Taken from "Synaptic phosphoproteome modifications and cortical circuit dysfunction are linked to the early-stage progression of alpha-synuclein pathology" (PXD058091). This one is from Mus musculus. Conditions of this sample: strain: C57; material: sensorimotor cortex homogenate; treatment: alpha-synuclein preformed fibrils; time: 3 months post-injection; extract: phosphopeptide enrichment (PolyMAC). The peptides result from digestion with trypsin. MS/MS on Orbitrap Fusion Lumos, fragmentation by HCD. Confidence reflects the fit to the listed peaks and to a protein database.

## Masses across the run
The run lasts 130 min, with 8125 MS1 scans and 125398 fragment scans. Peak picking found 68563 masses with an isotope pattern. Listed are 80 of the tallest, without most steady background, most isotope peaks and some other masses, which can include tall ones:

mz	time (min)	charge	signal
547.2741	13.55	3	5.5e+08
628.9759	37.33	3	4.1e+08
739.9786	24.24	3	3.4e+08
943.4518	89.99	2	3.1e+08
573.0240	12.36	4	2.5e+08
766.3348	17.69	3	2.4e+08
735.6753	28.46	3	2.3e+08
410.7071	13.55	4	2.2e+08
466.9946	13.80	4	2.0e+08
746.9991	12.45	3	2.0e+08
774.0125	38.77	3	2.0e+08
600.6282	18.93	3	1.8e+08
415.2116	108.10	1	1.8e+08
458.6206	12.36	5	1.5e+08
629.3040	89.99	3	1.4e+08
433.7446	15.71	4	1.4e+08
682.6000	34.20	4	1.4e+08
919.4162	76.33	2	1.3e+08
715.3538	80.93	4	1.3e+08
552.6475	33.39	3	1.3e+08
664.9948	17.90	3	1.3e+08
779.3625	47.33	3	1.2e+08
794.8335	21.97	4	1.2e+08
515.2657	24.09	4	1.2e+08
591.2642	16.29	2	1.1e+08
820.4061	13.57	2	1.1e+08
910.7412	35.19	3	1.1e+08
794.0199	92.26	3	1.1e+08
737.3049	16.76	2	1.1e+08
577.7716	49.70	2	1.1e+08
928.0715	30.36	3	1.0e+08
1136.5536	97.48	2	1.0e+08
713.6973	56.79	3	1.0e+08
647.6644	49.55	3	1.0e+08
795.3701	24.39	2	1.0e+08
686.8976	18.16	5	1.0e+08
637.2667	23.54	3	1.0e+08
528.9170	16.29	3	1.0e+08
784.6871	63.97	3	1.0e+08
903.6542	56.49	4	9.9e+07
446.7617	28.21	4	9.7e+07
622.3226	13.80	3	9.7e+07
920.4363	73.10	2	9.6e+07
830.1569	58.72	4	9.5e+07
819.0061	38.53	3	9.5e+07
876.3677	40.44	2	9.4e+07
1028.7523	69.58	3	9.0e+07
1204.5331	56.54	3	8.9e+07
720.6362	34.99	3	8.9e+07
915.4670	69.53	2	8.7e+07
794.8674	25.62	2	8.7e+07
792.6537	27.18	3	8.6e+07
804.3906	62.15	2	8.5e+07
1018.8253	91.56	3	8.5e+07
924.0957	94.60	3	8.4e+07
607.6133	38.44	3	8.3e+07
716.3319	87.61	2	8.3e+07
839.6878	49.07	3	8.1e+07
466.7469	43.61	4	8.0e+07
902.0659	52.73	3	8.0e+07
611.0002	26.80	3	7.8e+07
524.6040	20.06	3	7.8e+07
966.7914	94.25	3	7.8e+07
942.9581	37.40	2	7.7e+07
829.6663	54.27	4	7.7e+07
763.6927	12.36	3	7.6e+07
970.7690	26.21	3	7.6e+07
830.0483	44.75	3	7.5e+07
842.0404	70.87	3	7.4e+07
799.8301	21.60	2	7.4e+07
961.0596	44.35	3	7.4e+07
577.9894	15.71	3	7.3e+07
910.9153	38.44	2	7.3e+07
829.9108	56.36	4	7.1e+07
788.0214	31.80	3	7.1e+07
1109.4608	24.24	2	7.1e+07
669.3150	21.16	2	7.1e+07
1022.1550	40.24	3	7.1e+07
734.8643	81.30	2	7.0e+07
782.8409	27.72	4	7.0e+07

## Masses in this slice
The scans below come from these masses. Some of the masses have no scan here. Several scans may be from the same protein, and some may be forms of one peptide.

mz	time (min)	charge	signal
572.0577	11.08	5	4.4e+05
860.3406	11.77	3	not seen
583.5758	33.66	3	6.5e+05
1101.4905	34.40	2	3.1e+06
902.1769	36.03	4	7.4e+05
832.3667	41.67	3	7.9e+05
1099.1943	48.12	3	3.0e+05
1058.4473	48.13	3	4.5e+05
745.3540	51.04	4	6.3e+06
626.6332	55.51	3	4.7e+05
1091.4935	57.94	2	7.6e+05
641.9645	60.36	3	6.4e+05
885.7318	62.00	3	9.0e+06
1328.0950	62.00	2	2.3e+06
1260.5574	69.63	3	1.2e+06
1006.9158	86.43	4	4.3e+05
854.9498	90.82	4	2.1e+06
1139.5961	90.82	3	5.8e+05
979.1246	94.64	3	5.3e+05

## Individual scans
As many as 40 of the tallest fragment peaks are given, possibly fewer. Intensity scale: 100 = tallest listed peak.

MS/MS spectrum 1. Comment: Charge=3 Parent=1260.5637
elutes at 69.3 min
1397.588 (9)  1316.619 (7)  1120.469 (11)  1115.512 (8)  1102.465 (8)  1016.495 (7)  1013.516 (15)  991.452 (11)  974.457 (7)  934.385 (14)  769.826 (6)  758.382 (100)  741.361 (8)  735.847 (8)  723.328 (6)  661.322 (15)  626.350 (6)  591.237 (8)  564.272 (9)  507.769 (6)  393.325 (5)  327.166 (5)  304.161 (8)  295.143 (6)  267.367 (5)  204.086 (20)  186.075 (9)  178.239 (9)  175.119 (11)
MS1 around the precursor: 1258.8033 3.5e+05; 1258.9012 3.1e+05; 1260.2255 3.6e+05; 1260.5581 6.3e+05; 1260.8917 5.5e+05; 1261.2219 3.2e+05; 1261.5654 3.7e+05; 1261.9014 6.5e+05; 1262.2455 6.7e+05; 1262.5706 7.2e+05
Fragment matches: y(1) = 175.119, y(2) = 304.161, int PSAA = 327.166, y(4) = 564.272, int PGSAYD = 591.237, y(5) = 661.322, y(6)-NH3 = 741.361, y(6) = 758.382, b(10) = 934.385, y(12) = 1316.619
Top candidate: GQPGSAYDGTGQPSAAYLSMS[Phospho]QGAVANANSTPPPYER selected as M+2
How sure: very low
Could also be: GQPGSAYDGTGQPSAAYLS[Phospho]MSQGAVANANSTPPPYER selected as M+2 - very low; GQPGSAYDGTGQPS[Phospho]AAYLSMSQGAVANANSTPPPYER selected as M+2 - very low; GQPGSAYDGTGQPSAAYLSMSQGAVANANST[Phospho]PPPYER selected as M+2 - very low

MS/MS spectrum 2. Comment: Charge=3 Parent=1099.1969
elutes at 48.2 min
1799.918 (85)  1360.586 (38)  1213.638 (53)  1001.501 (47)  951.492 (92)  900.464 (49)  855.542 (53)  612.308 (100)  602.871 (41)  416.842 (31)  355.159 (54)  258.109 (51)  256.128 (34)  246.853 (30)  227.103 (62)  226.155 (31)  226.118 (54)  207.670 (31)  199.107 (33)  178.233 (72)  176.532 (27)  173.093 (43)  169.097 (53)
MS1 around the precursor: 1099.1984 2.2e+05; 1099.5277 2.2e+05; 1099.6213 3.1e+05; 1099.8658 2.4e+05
Fragment matches: b(2) = 199.107, int SPA = 256.128, b(4)-H3PO4 = 355.159, y(8) = 855.542, y(18)^2 = 900.464, y(12) = 1213.638, y(18) = 1799.918
Top candidate: TPSS[Phospho]PSKSPASFEIPASTTEADGDGLNKPAKK
How sure: very low
Could also be: TPSSPSKS[Phospho]PASFEIPASTTEADGDGLNKPAKK - very low; TPS[Phospho]SPSKSPASFEIPASTTEADGDGLNKPAKK - very low

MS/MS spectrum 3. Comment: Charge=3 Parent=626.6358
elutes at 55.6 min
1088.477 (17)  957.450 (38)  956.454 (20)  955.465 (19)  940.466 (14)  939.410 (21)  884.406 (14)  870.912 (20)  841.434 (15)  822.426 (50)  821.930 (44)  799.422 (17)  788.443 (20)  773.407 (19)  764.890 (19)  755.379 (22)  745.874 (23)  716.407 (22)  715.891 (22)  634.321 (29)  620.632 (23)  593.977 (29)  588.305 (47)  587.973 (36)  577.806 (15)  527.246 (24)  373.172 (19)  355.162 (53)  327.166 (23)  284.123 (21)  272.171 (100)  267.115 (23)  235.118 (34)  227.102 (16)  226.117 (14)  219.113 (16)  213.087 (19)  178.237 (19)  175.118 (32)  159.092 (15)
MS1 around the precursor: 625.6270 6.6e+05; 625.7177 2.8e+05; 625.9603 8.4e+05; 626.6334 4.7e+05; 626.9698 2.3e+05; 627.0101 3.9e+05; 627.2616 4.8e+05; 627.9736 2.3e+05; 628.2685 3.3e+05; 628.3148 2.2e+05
Fragment matches: y(1) = 175.118, b(2) = 235.118, y(2) = 272.171, precursor-H3PO4^3 = 593.977, precursor-H2O^3 = 620.632, y(13)-H3PO4^2 = 715.891, y(13)^2 = 764.890, y(14)-H3PO4^2 = 773.407, y(15)-H3PO4^2 = 821.930, y(15)-H3PO4^2 13C = 822.426, y(8)-H3PO4 = 841.434, y(15)^2 = 870.912, y(8) = 939.410
Top candidate: HPDISYILGTEGRS[Phospho]PR
How sure: fairly high

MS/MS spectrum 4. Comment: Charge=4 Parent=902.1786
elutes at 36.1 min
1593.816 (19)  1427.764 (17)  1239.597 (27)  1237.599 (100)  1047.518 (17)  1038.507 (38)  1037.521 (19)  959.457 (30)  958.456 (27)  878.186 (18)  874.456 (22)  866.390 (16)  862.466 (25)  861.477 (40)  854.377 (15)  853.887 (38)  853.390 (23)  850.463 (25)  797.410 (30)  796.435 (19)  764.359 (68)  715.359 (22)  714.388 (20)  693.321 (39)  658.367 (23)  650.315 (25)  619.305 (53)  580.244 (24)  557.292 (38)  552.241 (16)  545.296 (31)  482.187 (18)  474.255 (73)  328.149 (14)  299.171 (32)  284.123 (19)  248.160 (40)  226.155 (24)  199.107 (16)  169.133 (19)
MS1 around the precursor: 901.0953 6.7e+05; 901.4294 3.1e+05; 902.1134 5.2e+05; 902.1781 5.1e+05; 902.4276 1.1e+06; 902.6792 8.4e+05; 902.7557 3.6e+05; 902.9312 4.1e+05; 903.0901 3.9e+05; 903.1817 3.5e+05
Fragment matches: int PT = 199.107, b(2) = 226.155, y(2) = 248.160, int EPG = 284.123, int PTE = 328.149, y(4) = 474.255, y(5) = 545.296, b(5) = 557.292, y(11)^2 = 619.305, y(6) = 658.367, int PSEEHL = 693.321, b(14)^2 = 797.410, b(8) = 850.463, b(16)^2 = 874.456, y(11) = 1237.599, b(14) = 1593.816
Top candidate: KPTETPPVKETQQEPGEES[Phospho]PVPSEEHLAPETK
How sure: fairly high

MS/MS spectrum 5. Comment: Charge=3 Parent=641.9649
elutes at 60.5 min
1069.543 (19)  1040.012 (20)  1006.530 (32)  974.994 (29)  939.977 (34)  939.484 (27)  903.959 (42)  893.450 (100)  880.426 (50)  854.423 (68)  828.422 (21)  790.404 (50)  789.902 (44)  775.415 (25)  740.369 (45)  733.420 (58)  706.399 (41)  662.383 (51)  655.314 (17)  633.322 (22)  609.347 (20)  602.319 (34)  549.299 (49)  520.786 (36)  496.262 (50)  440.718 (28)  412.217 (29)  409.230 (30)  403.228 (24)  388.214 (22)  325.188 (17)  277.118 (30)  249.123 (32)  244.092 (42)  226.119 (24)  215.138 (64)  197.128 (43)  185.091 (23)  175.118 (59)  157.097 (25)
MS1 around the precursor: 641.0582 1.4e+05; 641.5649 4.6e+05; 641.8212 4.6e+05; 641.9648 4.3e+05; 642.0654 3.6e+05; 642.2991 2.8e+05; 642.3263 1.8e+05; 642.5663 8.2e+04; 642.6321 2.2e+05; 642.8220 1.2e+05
Fragment matches: a(2) = 157.097, y(1) = 175.118, b(2) = 185.091, int PQV = 325.188, y(7)-H3PO4^2 = 388.214, y(3) = 409.230, b(4) = 412.217, y(4) = 496.262, y(5) = 609.347, y(6) = 706.399, y(7)-H3PO4 = 775.415
Top candidate: SPQVLYS[Phospho]PVS[Phospho]PLSPHR
How sure: medium
Could also be: SPQVLY[Phospho]SPVS[Phospho]PLSPHR - very low

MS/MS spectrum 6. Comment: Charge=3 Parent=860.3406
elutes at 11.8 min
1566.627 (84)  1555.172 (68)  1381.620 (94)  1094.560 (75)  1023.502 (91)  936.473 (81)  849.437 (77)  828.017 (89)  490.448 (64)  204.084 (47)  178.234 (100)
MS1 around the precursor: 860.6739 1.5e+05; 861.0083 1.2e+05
Fragment matches: y(9) = 849.437, y(10) = 936.473, y(11) = 1023.502, y(12) = 1094.560
Top candidate: HS[Phospho]DSGSDS[Phospho]KHDATASSSTTAAATAR
How sure: very low
Could also be: HS[Phospho]DSGS[Phospho]DSKHDATASSSTTAAATAR - very low; HS[Phospho]DS[Phospho]GSDSKHDATASSSTTAAATAR - very low; HSDSGS[Phospho]DS[Phospho]KHDATASSSTTAAATAR - very low

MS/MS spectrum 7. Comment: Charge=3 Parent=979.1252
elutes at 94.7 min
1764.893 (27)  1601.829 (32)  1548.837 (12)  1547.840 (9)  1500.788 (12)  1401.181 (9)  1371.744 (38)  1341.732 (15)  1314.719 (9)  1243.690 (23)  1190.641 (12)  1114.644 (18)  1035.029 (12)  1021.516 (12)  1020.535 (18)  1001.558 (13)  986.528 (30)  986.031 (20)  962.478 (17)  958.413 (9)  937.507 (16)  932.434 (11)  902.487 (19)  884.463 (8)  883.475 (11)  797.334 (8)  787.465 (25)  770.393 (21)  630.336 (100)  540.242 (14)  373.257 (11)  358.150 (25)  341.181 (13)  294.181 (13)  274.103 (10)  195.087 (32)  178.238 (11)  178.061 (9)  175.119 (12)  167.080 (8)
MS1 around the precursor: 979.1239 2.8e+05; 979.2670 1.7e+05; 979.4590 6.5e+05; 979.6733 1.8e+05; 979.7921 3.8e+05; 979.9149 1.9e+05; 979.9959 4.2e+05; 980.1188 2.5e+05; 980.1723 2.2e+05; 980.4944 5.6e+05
Fragment matches: y(1) = 175.119, b(3) = 274.103, b(7)-H2O = 540.242, y(5) = 630.336, y(7)-H3PO4 = 770.393, y(6) = 797.334, y(8)-H3PO4 = 883.475, y(18)-H3PO4^2 = 937.507, y(19)-H3PO4^2 = 986.031, y(19)-H3PO4^2 13C = 986.528, y(9)-H3PO4 = 1020.535, y(19)^2 = 1035.029, y(11)-H3PO4 = 1190.641, y(14)-H3PO4 = 1547.840, y(14)-H3PO4 13C = 1548.837
Top candidate: ESGLGGGAAS[Phospho]PPAASPFLGLHIAS[Phospho]PPNFR
How sure: fairly high
Probable second peptide in the scan: GHYTEGAELVDSVLDVVR/2 at m/z 979.99, with b(2) = 195.087, b(3) = 358.150, y(3) = 373.257, y(7) = 787.465, y(9) = 1001.558, y(10) = 1114.644, y(11) = 1243.690, y(12) = 1314.719, y(13) = 1371.744, y(14) = 1500.788, y(15) = 1601.829, y(16) = 1764.893

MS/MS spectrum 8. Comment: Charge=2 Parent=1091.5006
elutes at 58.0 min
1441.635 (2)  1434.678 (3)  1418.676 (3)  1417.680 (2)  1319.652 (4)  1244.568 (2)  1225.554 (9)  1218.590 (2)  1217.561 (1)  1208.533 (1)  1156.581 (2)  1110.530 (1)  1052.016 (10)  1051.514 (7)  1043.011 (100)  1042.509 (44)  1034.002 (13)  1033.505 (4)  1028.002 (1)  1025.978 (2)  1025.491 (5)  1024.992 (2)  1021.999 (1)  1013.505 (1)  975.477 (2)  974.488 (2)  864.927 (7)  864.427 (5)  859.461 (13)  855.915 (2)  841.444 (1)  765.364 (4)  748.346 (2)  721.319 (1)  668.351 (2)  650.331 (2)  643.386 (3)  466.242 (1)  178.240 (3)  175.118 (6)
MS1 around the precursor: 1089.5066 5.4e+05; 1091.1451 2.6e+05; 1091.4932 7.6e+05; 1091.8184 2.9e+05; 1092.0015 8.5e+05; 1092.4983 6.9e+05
Fragment matches: y(1) = 175.118, y(5) = 643.386, b(6) = 650.331, b(13)-H3PO4^2 = 721.319, b(7) = 765.364, y(7)-H2O = 841.444, y(7) = 859.461, y(14)-H3PO4^2 = 864.427, y(14)-H3PO4^2 13C = 864.927, y(8) = 974.488, precursor-H3PO4^2 = 1042.509, precursor-H3PO4^2 13C = 1043.011, b(10)-H3PO4 = 1110.530, b(11)-H3PO4 = 1225.554, y(11)-H3PO4 = 1319.652, y(12)-H3PO4 = 1434.678, b(13)-H3PO4 = 1441.635
Top candidate: GLGEHRDYLS[Phospho]DSELNQLR
How sure: fairly high

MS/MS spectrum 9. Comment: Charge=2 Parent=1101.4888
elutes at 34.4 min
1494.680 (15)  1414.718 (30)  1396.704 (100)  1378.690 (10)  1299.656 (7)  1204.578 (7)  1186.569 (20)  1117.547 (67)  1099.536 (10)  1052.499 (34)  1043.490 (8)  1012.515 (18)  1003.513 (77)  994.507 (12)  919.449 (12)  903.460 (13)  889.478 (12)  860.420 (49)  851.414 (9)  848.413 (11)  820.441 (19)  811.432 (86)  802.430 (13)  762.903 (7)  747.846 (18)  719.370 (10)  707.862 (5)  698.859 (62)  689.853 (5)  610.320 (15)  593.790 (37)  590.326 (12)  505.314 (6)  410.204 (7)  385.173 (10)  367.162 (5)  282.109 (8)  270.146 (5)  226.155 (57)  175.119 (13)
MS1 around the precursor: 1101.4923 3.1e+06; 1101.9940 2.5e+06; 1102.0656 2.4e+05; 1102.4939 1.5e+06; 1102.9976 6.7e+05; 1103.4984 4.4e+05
Fragment matches: y(1) = 175.119, int PK = 226.155, b(3)-H3PO4 = 270.146, b(4)-H3PO4 = 385.173, y(5) = 590.326, y(11)-H3PO4^2 = 593.790, b(6)-H3PO4 = 610.320, y(13)-H3PO4^2 = 698.859, y(6) = 719.370, y(13)^2 = 747.846, y(14)-H3PO4^2 = 762.903, y(15)-H3PO4^2 = 811.432, y(7) = 848.413, y(15)-H2O^2 = 851.414, y(15)^2 = 860.420, y(8) = 919.449, precursor-H3PO4^2 = 1052.499, y(10)-H2O = 1099.536, y(10) = 1117.547, y(11)-H3PO4 = 1186.569, y(12)-H3PO4 = 1299.656, y(13)-H3PO4 = 1396.704, y(13) = 1494.680
Top candidate: S[Phospho]LSDPKPLS[Phospho]PTAEESAKER
How sure: low
Could also be: SLS[Phospho]DPKPLS[Phospho]PTAEESAKER - low

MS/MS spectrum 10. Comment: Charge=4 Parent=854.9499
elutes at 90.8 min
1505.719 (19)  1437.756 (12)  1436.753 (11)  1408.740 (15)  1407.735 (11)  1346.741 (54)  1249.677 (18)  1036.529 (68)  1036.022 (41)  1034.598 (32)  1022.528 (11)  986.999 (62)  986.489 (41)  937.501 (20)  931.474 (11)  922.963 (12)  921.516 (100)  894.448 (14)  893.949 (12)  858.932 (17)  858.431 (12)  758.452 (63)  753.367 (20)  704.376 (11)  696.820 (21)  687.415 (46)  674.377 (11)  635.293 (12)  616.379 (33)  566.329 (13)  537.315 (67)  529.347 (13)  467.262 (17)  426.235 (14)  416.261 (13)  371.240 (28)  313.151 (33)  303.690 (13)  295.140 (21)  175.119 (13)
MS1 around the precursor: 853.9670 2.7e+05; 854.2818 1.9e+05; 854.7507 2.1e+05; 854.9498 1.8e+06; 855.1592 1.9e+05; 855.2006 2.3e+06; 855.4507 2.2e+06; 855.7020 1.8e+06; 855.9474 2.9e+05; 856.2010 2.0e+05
Fragment matches: y(1) = 175.119, int PSQ-H2O = 295.140, int PSQ = 313.151, b(3) = 371.240, y(3) = 416.261, int PSQL = 426.235, int PLAGQ = 467.262, y(4) = 529.347, b(5)-H3PO4 = 537.315, int PLAGQV = 566.329, y(5) = 616.379, b(5) = 635.293, y(6) = 687.415, b(12)^2 = 696.820, b(13)-H3PO4^2 = 704.376, b(13)^2 = 753.367, y(7) = 758.452, b(15)^2 = 858.431, b(15)^2 13C = 858.932, b(16)^2 = 893.949, b(16)^2 13C = 894.448, y(8) = 921.516, b(18)-H3PO4^2 = 937.501, b(18)^2 = 986.489, b(18)^2 13C = 986.999, y(9) = 1034.598, b(19)^2 = 1036.022, b(19)^2 13C = 1036.529, y(12) = 1346.741, b(13)-H3PO4 = 1407.735, b(13)-H3PO4 13C = 1408.740, b(13) = 1505.719
Top candidate: RTLPS[Phospho]PPPEEAHLPLAGQVPSQLYAASLLQR
How sure: high

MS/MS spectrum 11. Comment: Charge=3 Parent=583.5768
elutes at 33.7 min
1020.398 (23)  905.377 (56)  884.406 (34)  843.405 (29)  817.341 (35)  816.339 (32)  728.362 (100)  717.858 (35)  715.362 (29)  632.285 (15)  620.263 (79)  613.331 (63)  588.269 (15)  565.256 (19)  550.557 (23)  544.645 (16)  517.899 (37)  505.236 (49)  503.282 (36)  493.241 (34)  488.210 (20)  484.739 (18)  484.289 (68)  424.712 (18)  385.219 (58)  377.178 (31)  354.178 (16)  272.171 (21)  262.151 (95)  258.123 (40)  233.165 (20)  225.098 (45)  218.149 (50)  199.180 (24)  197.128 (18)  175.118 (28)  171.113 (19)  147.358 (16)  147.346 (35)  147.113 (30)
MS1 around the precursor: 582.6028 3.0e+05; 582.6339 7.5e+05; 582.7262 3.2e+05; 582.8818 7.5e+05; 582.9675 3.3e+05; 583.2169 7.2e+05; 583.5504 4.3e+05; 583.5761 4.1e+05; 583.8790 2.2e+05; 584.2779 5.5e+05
Fragment matches: y(1) = 175.118, y(2) = 262.151, y(3) = 377.178, b(3) = 385.219, b(4) = 484.289, y(4)-NH3 = 488.210, y(4) = 505.236, b(5) = 613.331, y(5) = 620.263, b(6) = 728.362, b(8)-H3PO4 = 884.406
Top candidate: RLDVEDS[Phospho]SFDQDSR
How sure: low
Could also be: RLDVEDSS[Phospho]FDQDSR - low

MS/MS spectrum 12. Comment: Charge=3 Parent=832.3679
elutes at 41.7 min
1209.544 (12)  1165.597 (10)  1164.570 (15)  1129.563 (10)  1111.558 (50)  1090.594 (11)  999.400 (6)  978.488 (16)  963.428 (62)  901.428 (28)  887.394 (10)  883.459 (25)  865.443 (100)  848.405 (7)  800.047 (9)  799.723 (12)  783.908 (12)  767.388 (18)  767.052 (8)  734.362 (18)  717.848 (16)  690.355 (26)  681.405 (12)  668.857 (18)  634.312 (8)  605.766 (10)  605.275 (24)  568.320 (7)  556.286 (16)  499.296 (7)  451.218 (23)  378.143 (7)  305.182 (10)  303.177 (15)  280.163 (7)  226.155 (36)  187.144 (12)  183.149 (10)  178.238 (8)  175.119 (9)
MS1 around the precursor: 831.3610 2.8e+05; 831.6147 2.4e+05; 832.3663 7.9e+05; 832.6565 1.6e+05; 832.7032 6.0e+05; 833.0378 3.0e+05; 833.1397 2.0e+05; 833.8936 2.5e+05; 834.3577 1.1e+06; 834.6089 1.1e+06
Fragment matches: a(2) = 187.144, int PK = 226.155, y(3) = 305.182, int PLS[Phospho] = 378.143, y(9)-H3PO4^2 = 451.218, b(4) = 499.296, y(11)-H3PO4^2 = 556.286, b(5)-H3PO4 = 568.320, y(11)^2 = 605.275, y(6) = 634.312, y(13)-H3PO4^2 = 668.857, b(6)-H3PO4 = 681.405, y(13)^2 = 717.848, precursor-H3PO4^3 = 799.723, b(7)-H3PO4 = 848.405, y(9)-H3PO4 = 901.428, b(8)-H3PO4 = 963.428, y(9) = 999.400, y(11)-H3PO4 = 1111.558, y(11) = 1209.544
Top candidate: TLQRS[Phospho]LS[Phospho]DPKPLS[Phospho]PTAEESAK
How sure: low
Could also be: TLQRS[Phospho]LS[Phospho]DPKPLSPT[Phospho]AEESAK - very low; T[Phospho]LQRSLS[Phospho]DPKPLS[Phospho]PTAEESAK - very low

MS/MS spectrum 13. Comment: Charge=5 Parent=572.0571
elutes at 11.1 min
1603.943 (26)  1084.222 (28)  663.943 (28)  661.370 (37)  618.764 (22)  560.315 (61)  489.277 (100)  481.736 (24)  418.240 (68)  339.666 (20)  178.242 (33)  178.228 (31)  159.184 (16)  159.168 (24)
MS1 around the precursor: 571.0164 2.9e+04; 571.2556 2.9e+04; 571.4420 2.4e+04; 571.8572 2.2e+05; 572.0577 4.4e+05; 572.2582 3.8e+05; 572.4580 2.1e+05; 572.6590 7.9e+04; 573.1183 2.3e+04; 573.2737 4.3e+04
Fragment matches: b(6)-H2O^2 = 339.666, y(4) = 418.240, y(5) = 489.277, y(6) = 560.315, y(7) = 661.370
Top candidate: LSRHSDSGSDSKHDATASSS[Phospho]TTAAATAR selected as M+1
How sure: very low
Could also be: LSRHSDSGSDSKHDATAS[Phospho]SSTTAAATAR selected as M+1 - very low; LSRHSDSGSDSKHDATASS[Phospho]STTAAATAR selected as M+1 - very low; LSRHS[Phospho]DSGSDSKHDATASSSTTAAATAR selected as M+1 - very low

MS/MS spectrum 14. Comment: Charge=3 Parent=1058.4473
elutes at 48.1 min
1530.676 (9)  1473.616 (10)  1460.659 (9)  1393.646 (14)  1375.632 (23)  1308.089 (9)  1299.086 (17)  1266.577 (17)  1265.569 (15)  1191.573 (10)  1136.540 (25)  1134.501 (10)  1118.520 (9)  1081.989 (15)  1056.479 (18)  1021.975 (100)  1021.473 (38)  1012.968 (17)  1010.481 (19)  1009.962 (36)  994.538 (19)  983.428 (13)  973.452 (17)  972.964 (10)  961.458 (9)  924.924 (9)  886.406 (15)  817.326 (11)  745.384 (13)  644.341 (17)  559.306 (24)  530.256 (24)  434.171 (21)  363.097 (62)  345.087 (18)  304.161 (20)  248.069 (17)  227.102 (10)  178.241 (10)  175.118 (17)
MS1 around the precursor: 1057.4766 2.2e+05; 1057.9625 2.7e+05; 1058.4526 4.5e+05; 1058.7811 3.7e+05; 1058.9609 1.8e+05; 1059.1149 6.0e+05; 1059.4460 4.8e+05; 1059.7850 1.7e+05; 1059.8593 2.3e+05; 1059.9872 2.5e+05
Fragment matches: y(1) = 175.118, int EP = 227.102, b(2) = 248.069, y(2) = 304.161, b(3)-H2O = 345.087, b(3) = 363.097, y(4) = 530.256, y(6) = 745.384, y(17)-NH3^2 = 1012.968, y(17)^2 = 1021.473, y(9)-H2O = 1118.520, y(9) = 1136.540, y(10) = 1265.569, y(10) 13C = 1266.577, y(11)-H2O = 1375.632, y(11) = 1393.646
Top candidate: C[Carbamidomethyl]SDVSELSSS[Phospho]PPGPYHQEPYMSKPEER
How sure: low
Could also be: C[Carbamidomethyl]SDVSELS[Phospho]SSPPGPYHQEPYMSKPEER - very low; C[Carbamidomethyl]SDVS[Phospho]ELSSSPPGPYHQEPYMSKPEER - very low; C[Carbamidomethyl]SDVSELSS[Phospho]SPPGPYHQEPYMSKPEER - very low

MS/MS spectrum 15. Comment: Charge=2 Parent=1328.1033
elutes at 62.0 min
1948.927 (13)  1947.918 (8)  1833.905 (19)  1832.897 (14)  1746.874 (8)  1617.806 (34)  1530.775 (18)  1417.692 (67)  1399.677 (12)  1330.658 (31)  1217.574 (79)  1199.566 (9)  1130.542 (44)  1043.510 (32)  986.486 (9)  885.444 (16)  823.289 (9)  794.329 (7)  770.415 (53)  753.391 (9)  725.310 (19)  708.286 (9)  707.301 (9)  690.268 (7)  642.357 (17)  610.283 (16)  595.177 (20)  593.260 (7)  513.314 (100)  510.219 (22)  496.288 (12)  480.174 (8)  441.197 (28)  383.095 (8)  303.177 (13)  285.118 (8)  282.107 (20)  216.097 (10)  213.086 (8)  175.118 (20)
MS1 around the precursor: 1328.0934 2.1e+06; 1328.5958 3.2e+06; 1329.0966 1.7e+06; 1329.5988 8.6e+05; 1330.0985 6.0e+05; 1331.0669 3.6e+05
Fragment matches: y(1) = 175.118, int PD = 213.086, b(2) = 216.097, b(3)-H3PO4 = 285.118, y(2) = 303.177, b(3) = 383.095, int PDLD = 441.197, y(4)-NH3 = 496.288, y(4) = 513.314, b(5) = 595.177, b(6)-H3PO4 = 610.283, y(5) = 642.357, b(7)-H3PO4 = 725.310, y(6)-NH3 = 753.391, y(6) = 770.415, b(7) = 823.289, y(7) = 885.444, y(8) = 986.486, y(9) = 1043.510, y(10) = 1130.542, y(11)-H2O = 1199.566, y(11) = 1217.574, y(12) = 1330.658, y(13)-H2O = 1399.677, y(13) = 1417.692, y(14) = 1530.775, y(15) = 1617.806, y(17) = 1832.897, y(17) 13C = 1833.905, y(18) = 1947.918, y(18) 13C = 1948.927
Top candidate: TNS[Phospho]PDLDSQSLSLSSGTDQEPLQR
How sure: fairly high

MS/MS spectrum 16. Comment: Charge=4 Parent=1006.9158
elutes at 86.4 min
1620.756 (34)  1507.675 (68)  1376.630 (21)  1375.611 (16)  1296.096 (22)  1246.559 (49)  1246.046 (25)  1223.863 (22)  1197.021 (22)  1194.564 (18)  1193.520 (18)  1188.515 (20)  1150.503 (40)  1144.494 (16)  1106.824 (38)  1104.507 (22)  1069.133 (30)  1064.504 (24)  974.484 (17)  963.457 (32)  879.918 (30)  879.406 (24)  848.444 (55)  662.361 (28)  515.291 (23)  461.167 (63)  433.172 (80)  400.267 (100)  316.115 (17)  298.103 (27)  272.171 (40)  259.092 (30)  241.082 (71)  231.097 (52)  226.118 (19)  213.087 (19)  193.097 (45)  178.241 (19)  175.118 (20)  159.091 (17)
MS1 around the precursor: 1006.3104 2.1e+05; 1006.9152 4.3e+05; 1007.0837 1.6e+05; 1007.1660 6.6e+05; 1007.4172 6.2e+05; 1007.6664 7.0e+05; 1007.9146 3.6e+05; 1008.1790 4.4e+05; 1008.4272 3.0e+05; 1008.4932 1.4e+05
Fragment matches: imm W = 159.091, y(1) = 175.118, a(2) = 231.097, b(2)-H2O = 241.082, b(2) = 259.092, y(2) = 272.171, b(3)-H2O = 298.103, b(3) = 316.115, y(3) = 400.267, b(4)-H2O = 461.167, y(4) = 515.291, y(5) = 662.361, y(6) = 848.444, y(14)^2 = 879.406, y(7) = 963.457, y(8) = 1064.504, y(18)^2 = 1104.507, y(21)-H3PO4^2 = 1246.046, y(23)-H3PO4^2 = 1375.611, y(12) = 1507.675, y(13) = 1620.756
Top candidate: EEGYMLDDSHC[Carbamidomethyl]VVS[Phospho]DSEAYHLGQEETDWFDKPR
How sure: medium
Could also be: EEGYMLDDSHC[Carbamidomethyl]VVSDS[Phospho]EAYHLGQEETDWFDKPR - very low; EEGYMLDDS[Phospho]HC[Carbamidomethyl]VVSDSEAYHLGQEETDWFDKPR - very low

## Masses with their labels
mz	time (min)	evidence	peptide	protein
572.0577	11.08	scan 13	LSRHSDSGSDSKHDATASSS[Phospho]TTAAATAR selected as M+1 (only a guess)	Bsn, if the peptide is right
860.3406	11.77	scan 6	HS[Phospho]DSGSDS[Phospho]KHDATASSSTTAAATAR (only a guess)	Bsn, if the peptide is right
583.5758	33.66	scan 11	RLDVEDS[Phospho]SFDQDSR (site uncertain)	Ablim2
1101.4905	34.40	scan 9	S[Phospho]LSDPKPLS[Phospho]PTAEESAKER (site uncertain)	Bsn
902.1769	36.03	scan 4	KPTETPPVKETQQEPGEES[Phospho]PVPSEEHLAPETK	Tacc2
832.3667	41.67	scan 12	TLQRS[Phospho]LS[Phospho]DPKPLS[Phospho]PTAEESAK (site uncertain)	Bsn
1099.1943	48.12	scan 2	TPSS[Phospho]PSKSPASFEIPASTTEADGDGLNKPAKK (only a guess)	Tacc2, if the peptide is right
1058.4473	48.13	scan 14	C[Carbamidomethyl]SDVSELSSS[Phospho]PPGPYHQEPYMSKPEER (site uncertain)	Prkab1
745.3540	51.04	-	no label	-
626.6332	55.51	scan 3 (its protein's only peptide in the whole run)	HPDISYILGTEGRS[Phospho]PR	Nup107 (rests on one peptide)
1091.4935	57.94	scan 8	GLGEHRDYLS[Phospho]DSELNQLR	Bsn
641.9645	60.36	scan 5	SPQVLYS[Phospho]PVS[Phospho]PLSPHR (site uncertain)	Bsn
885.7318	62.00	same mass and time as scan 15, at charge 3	TNS[Phospho]PDLDSQSLSLSSGTDQEPLQR	Ablim2
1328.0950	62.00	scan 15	TNS[Phospho]PDLDSQSLSLSSGTDQEPLQR	Ablim2
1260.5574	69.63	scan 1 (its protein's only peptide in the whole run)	GQPGSAYDGTGQPSAAYLSMS[Phospho]QGAVANANSTPPPYER selected as M+2 (only a guess)	Rbm14, if the peptide is right (rests on one peptide)
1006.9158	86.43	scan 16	EEGYMLDDSHC[Carbamidomethyl]VVS[Phospho]DSEAYHLGQEETDWFDKPR (site uncertain)	Bsn
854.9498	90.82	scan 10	RTLPS[Phospho]PPPEEAHLPLAGQVPSQLYAASLLQR	Bsn
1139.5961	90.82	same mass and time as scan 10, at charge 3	RTLPS[Phospho]PPPEEAHLPLAGQVPSQLYAASLLQR	Bsn
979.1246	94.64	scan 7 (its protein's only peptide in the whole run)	ESGLGGGAAS[Phospho]PPAASPFLGLHIAS[Phospho]PPNFR	Mapk8ip1 (rests on one peptide)

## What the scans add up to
- Scans 5, 8, 9, 10, 12 and 16: 6 peptides of Protein bassoon (Bsn, O88737). These scans cover residues 2799-2814, 2854-2876, 2904-2934, 3013-3030 and 3565-3597 of its 3942 residues. Scans 6 and 13 may belong here too.
- Scans 11 and 15: 2 peptides of Actin-binding LIM protein 2 (Ablim2, Q8BL65). These scans cover residues 446-459 and 475-498 of its 612 residues.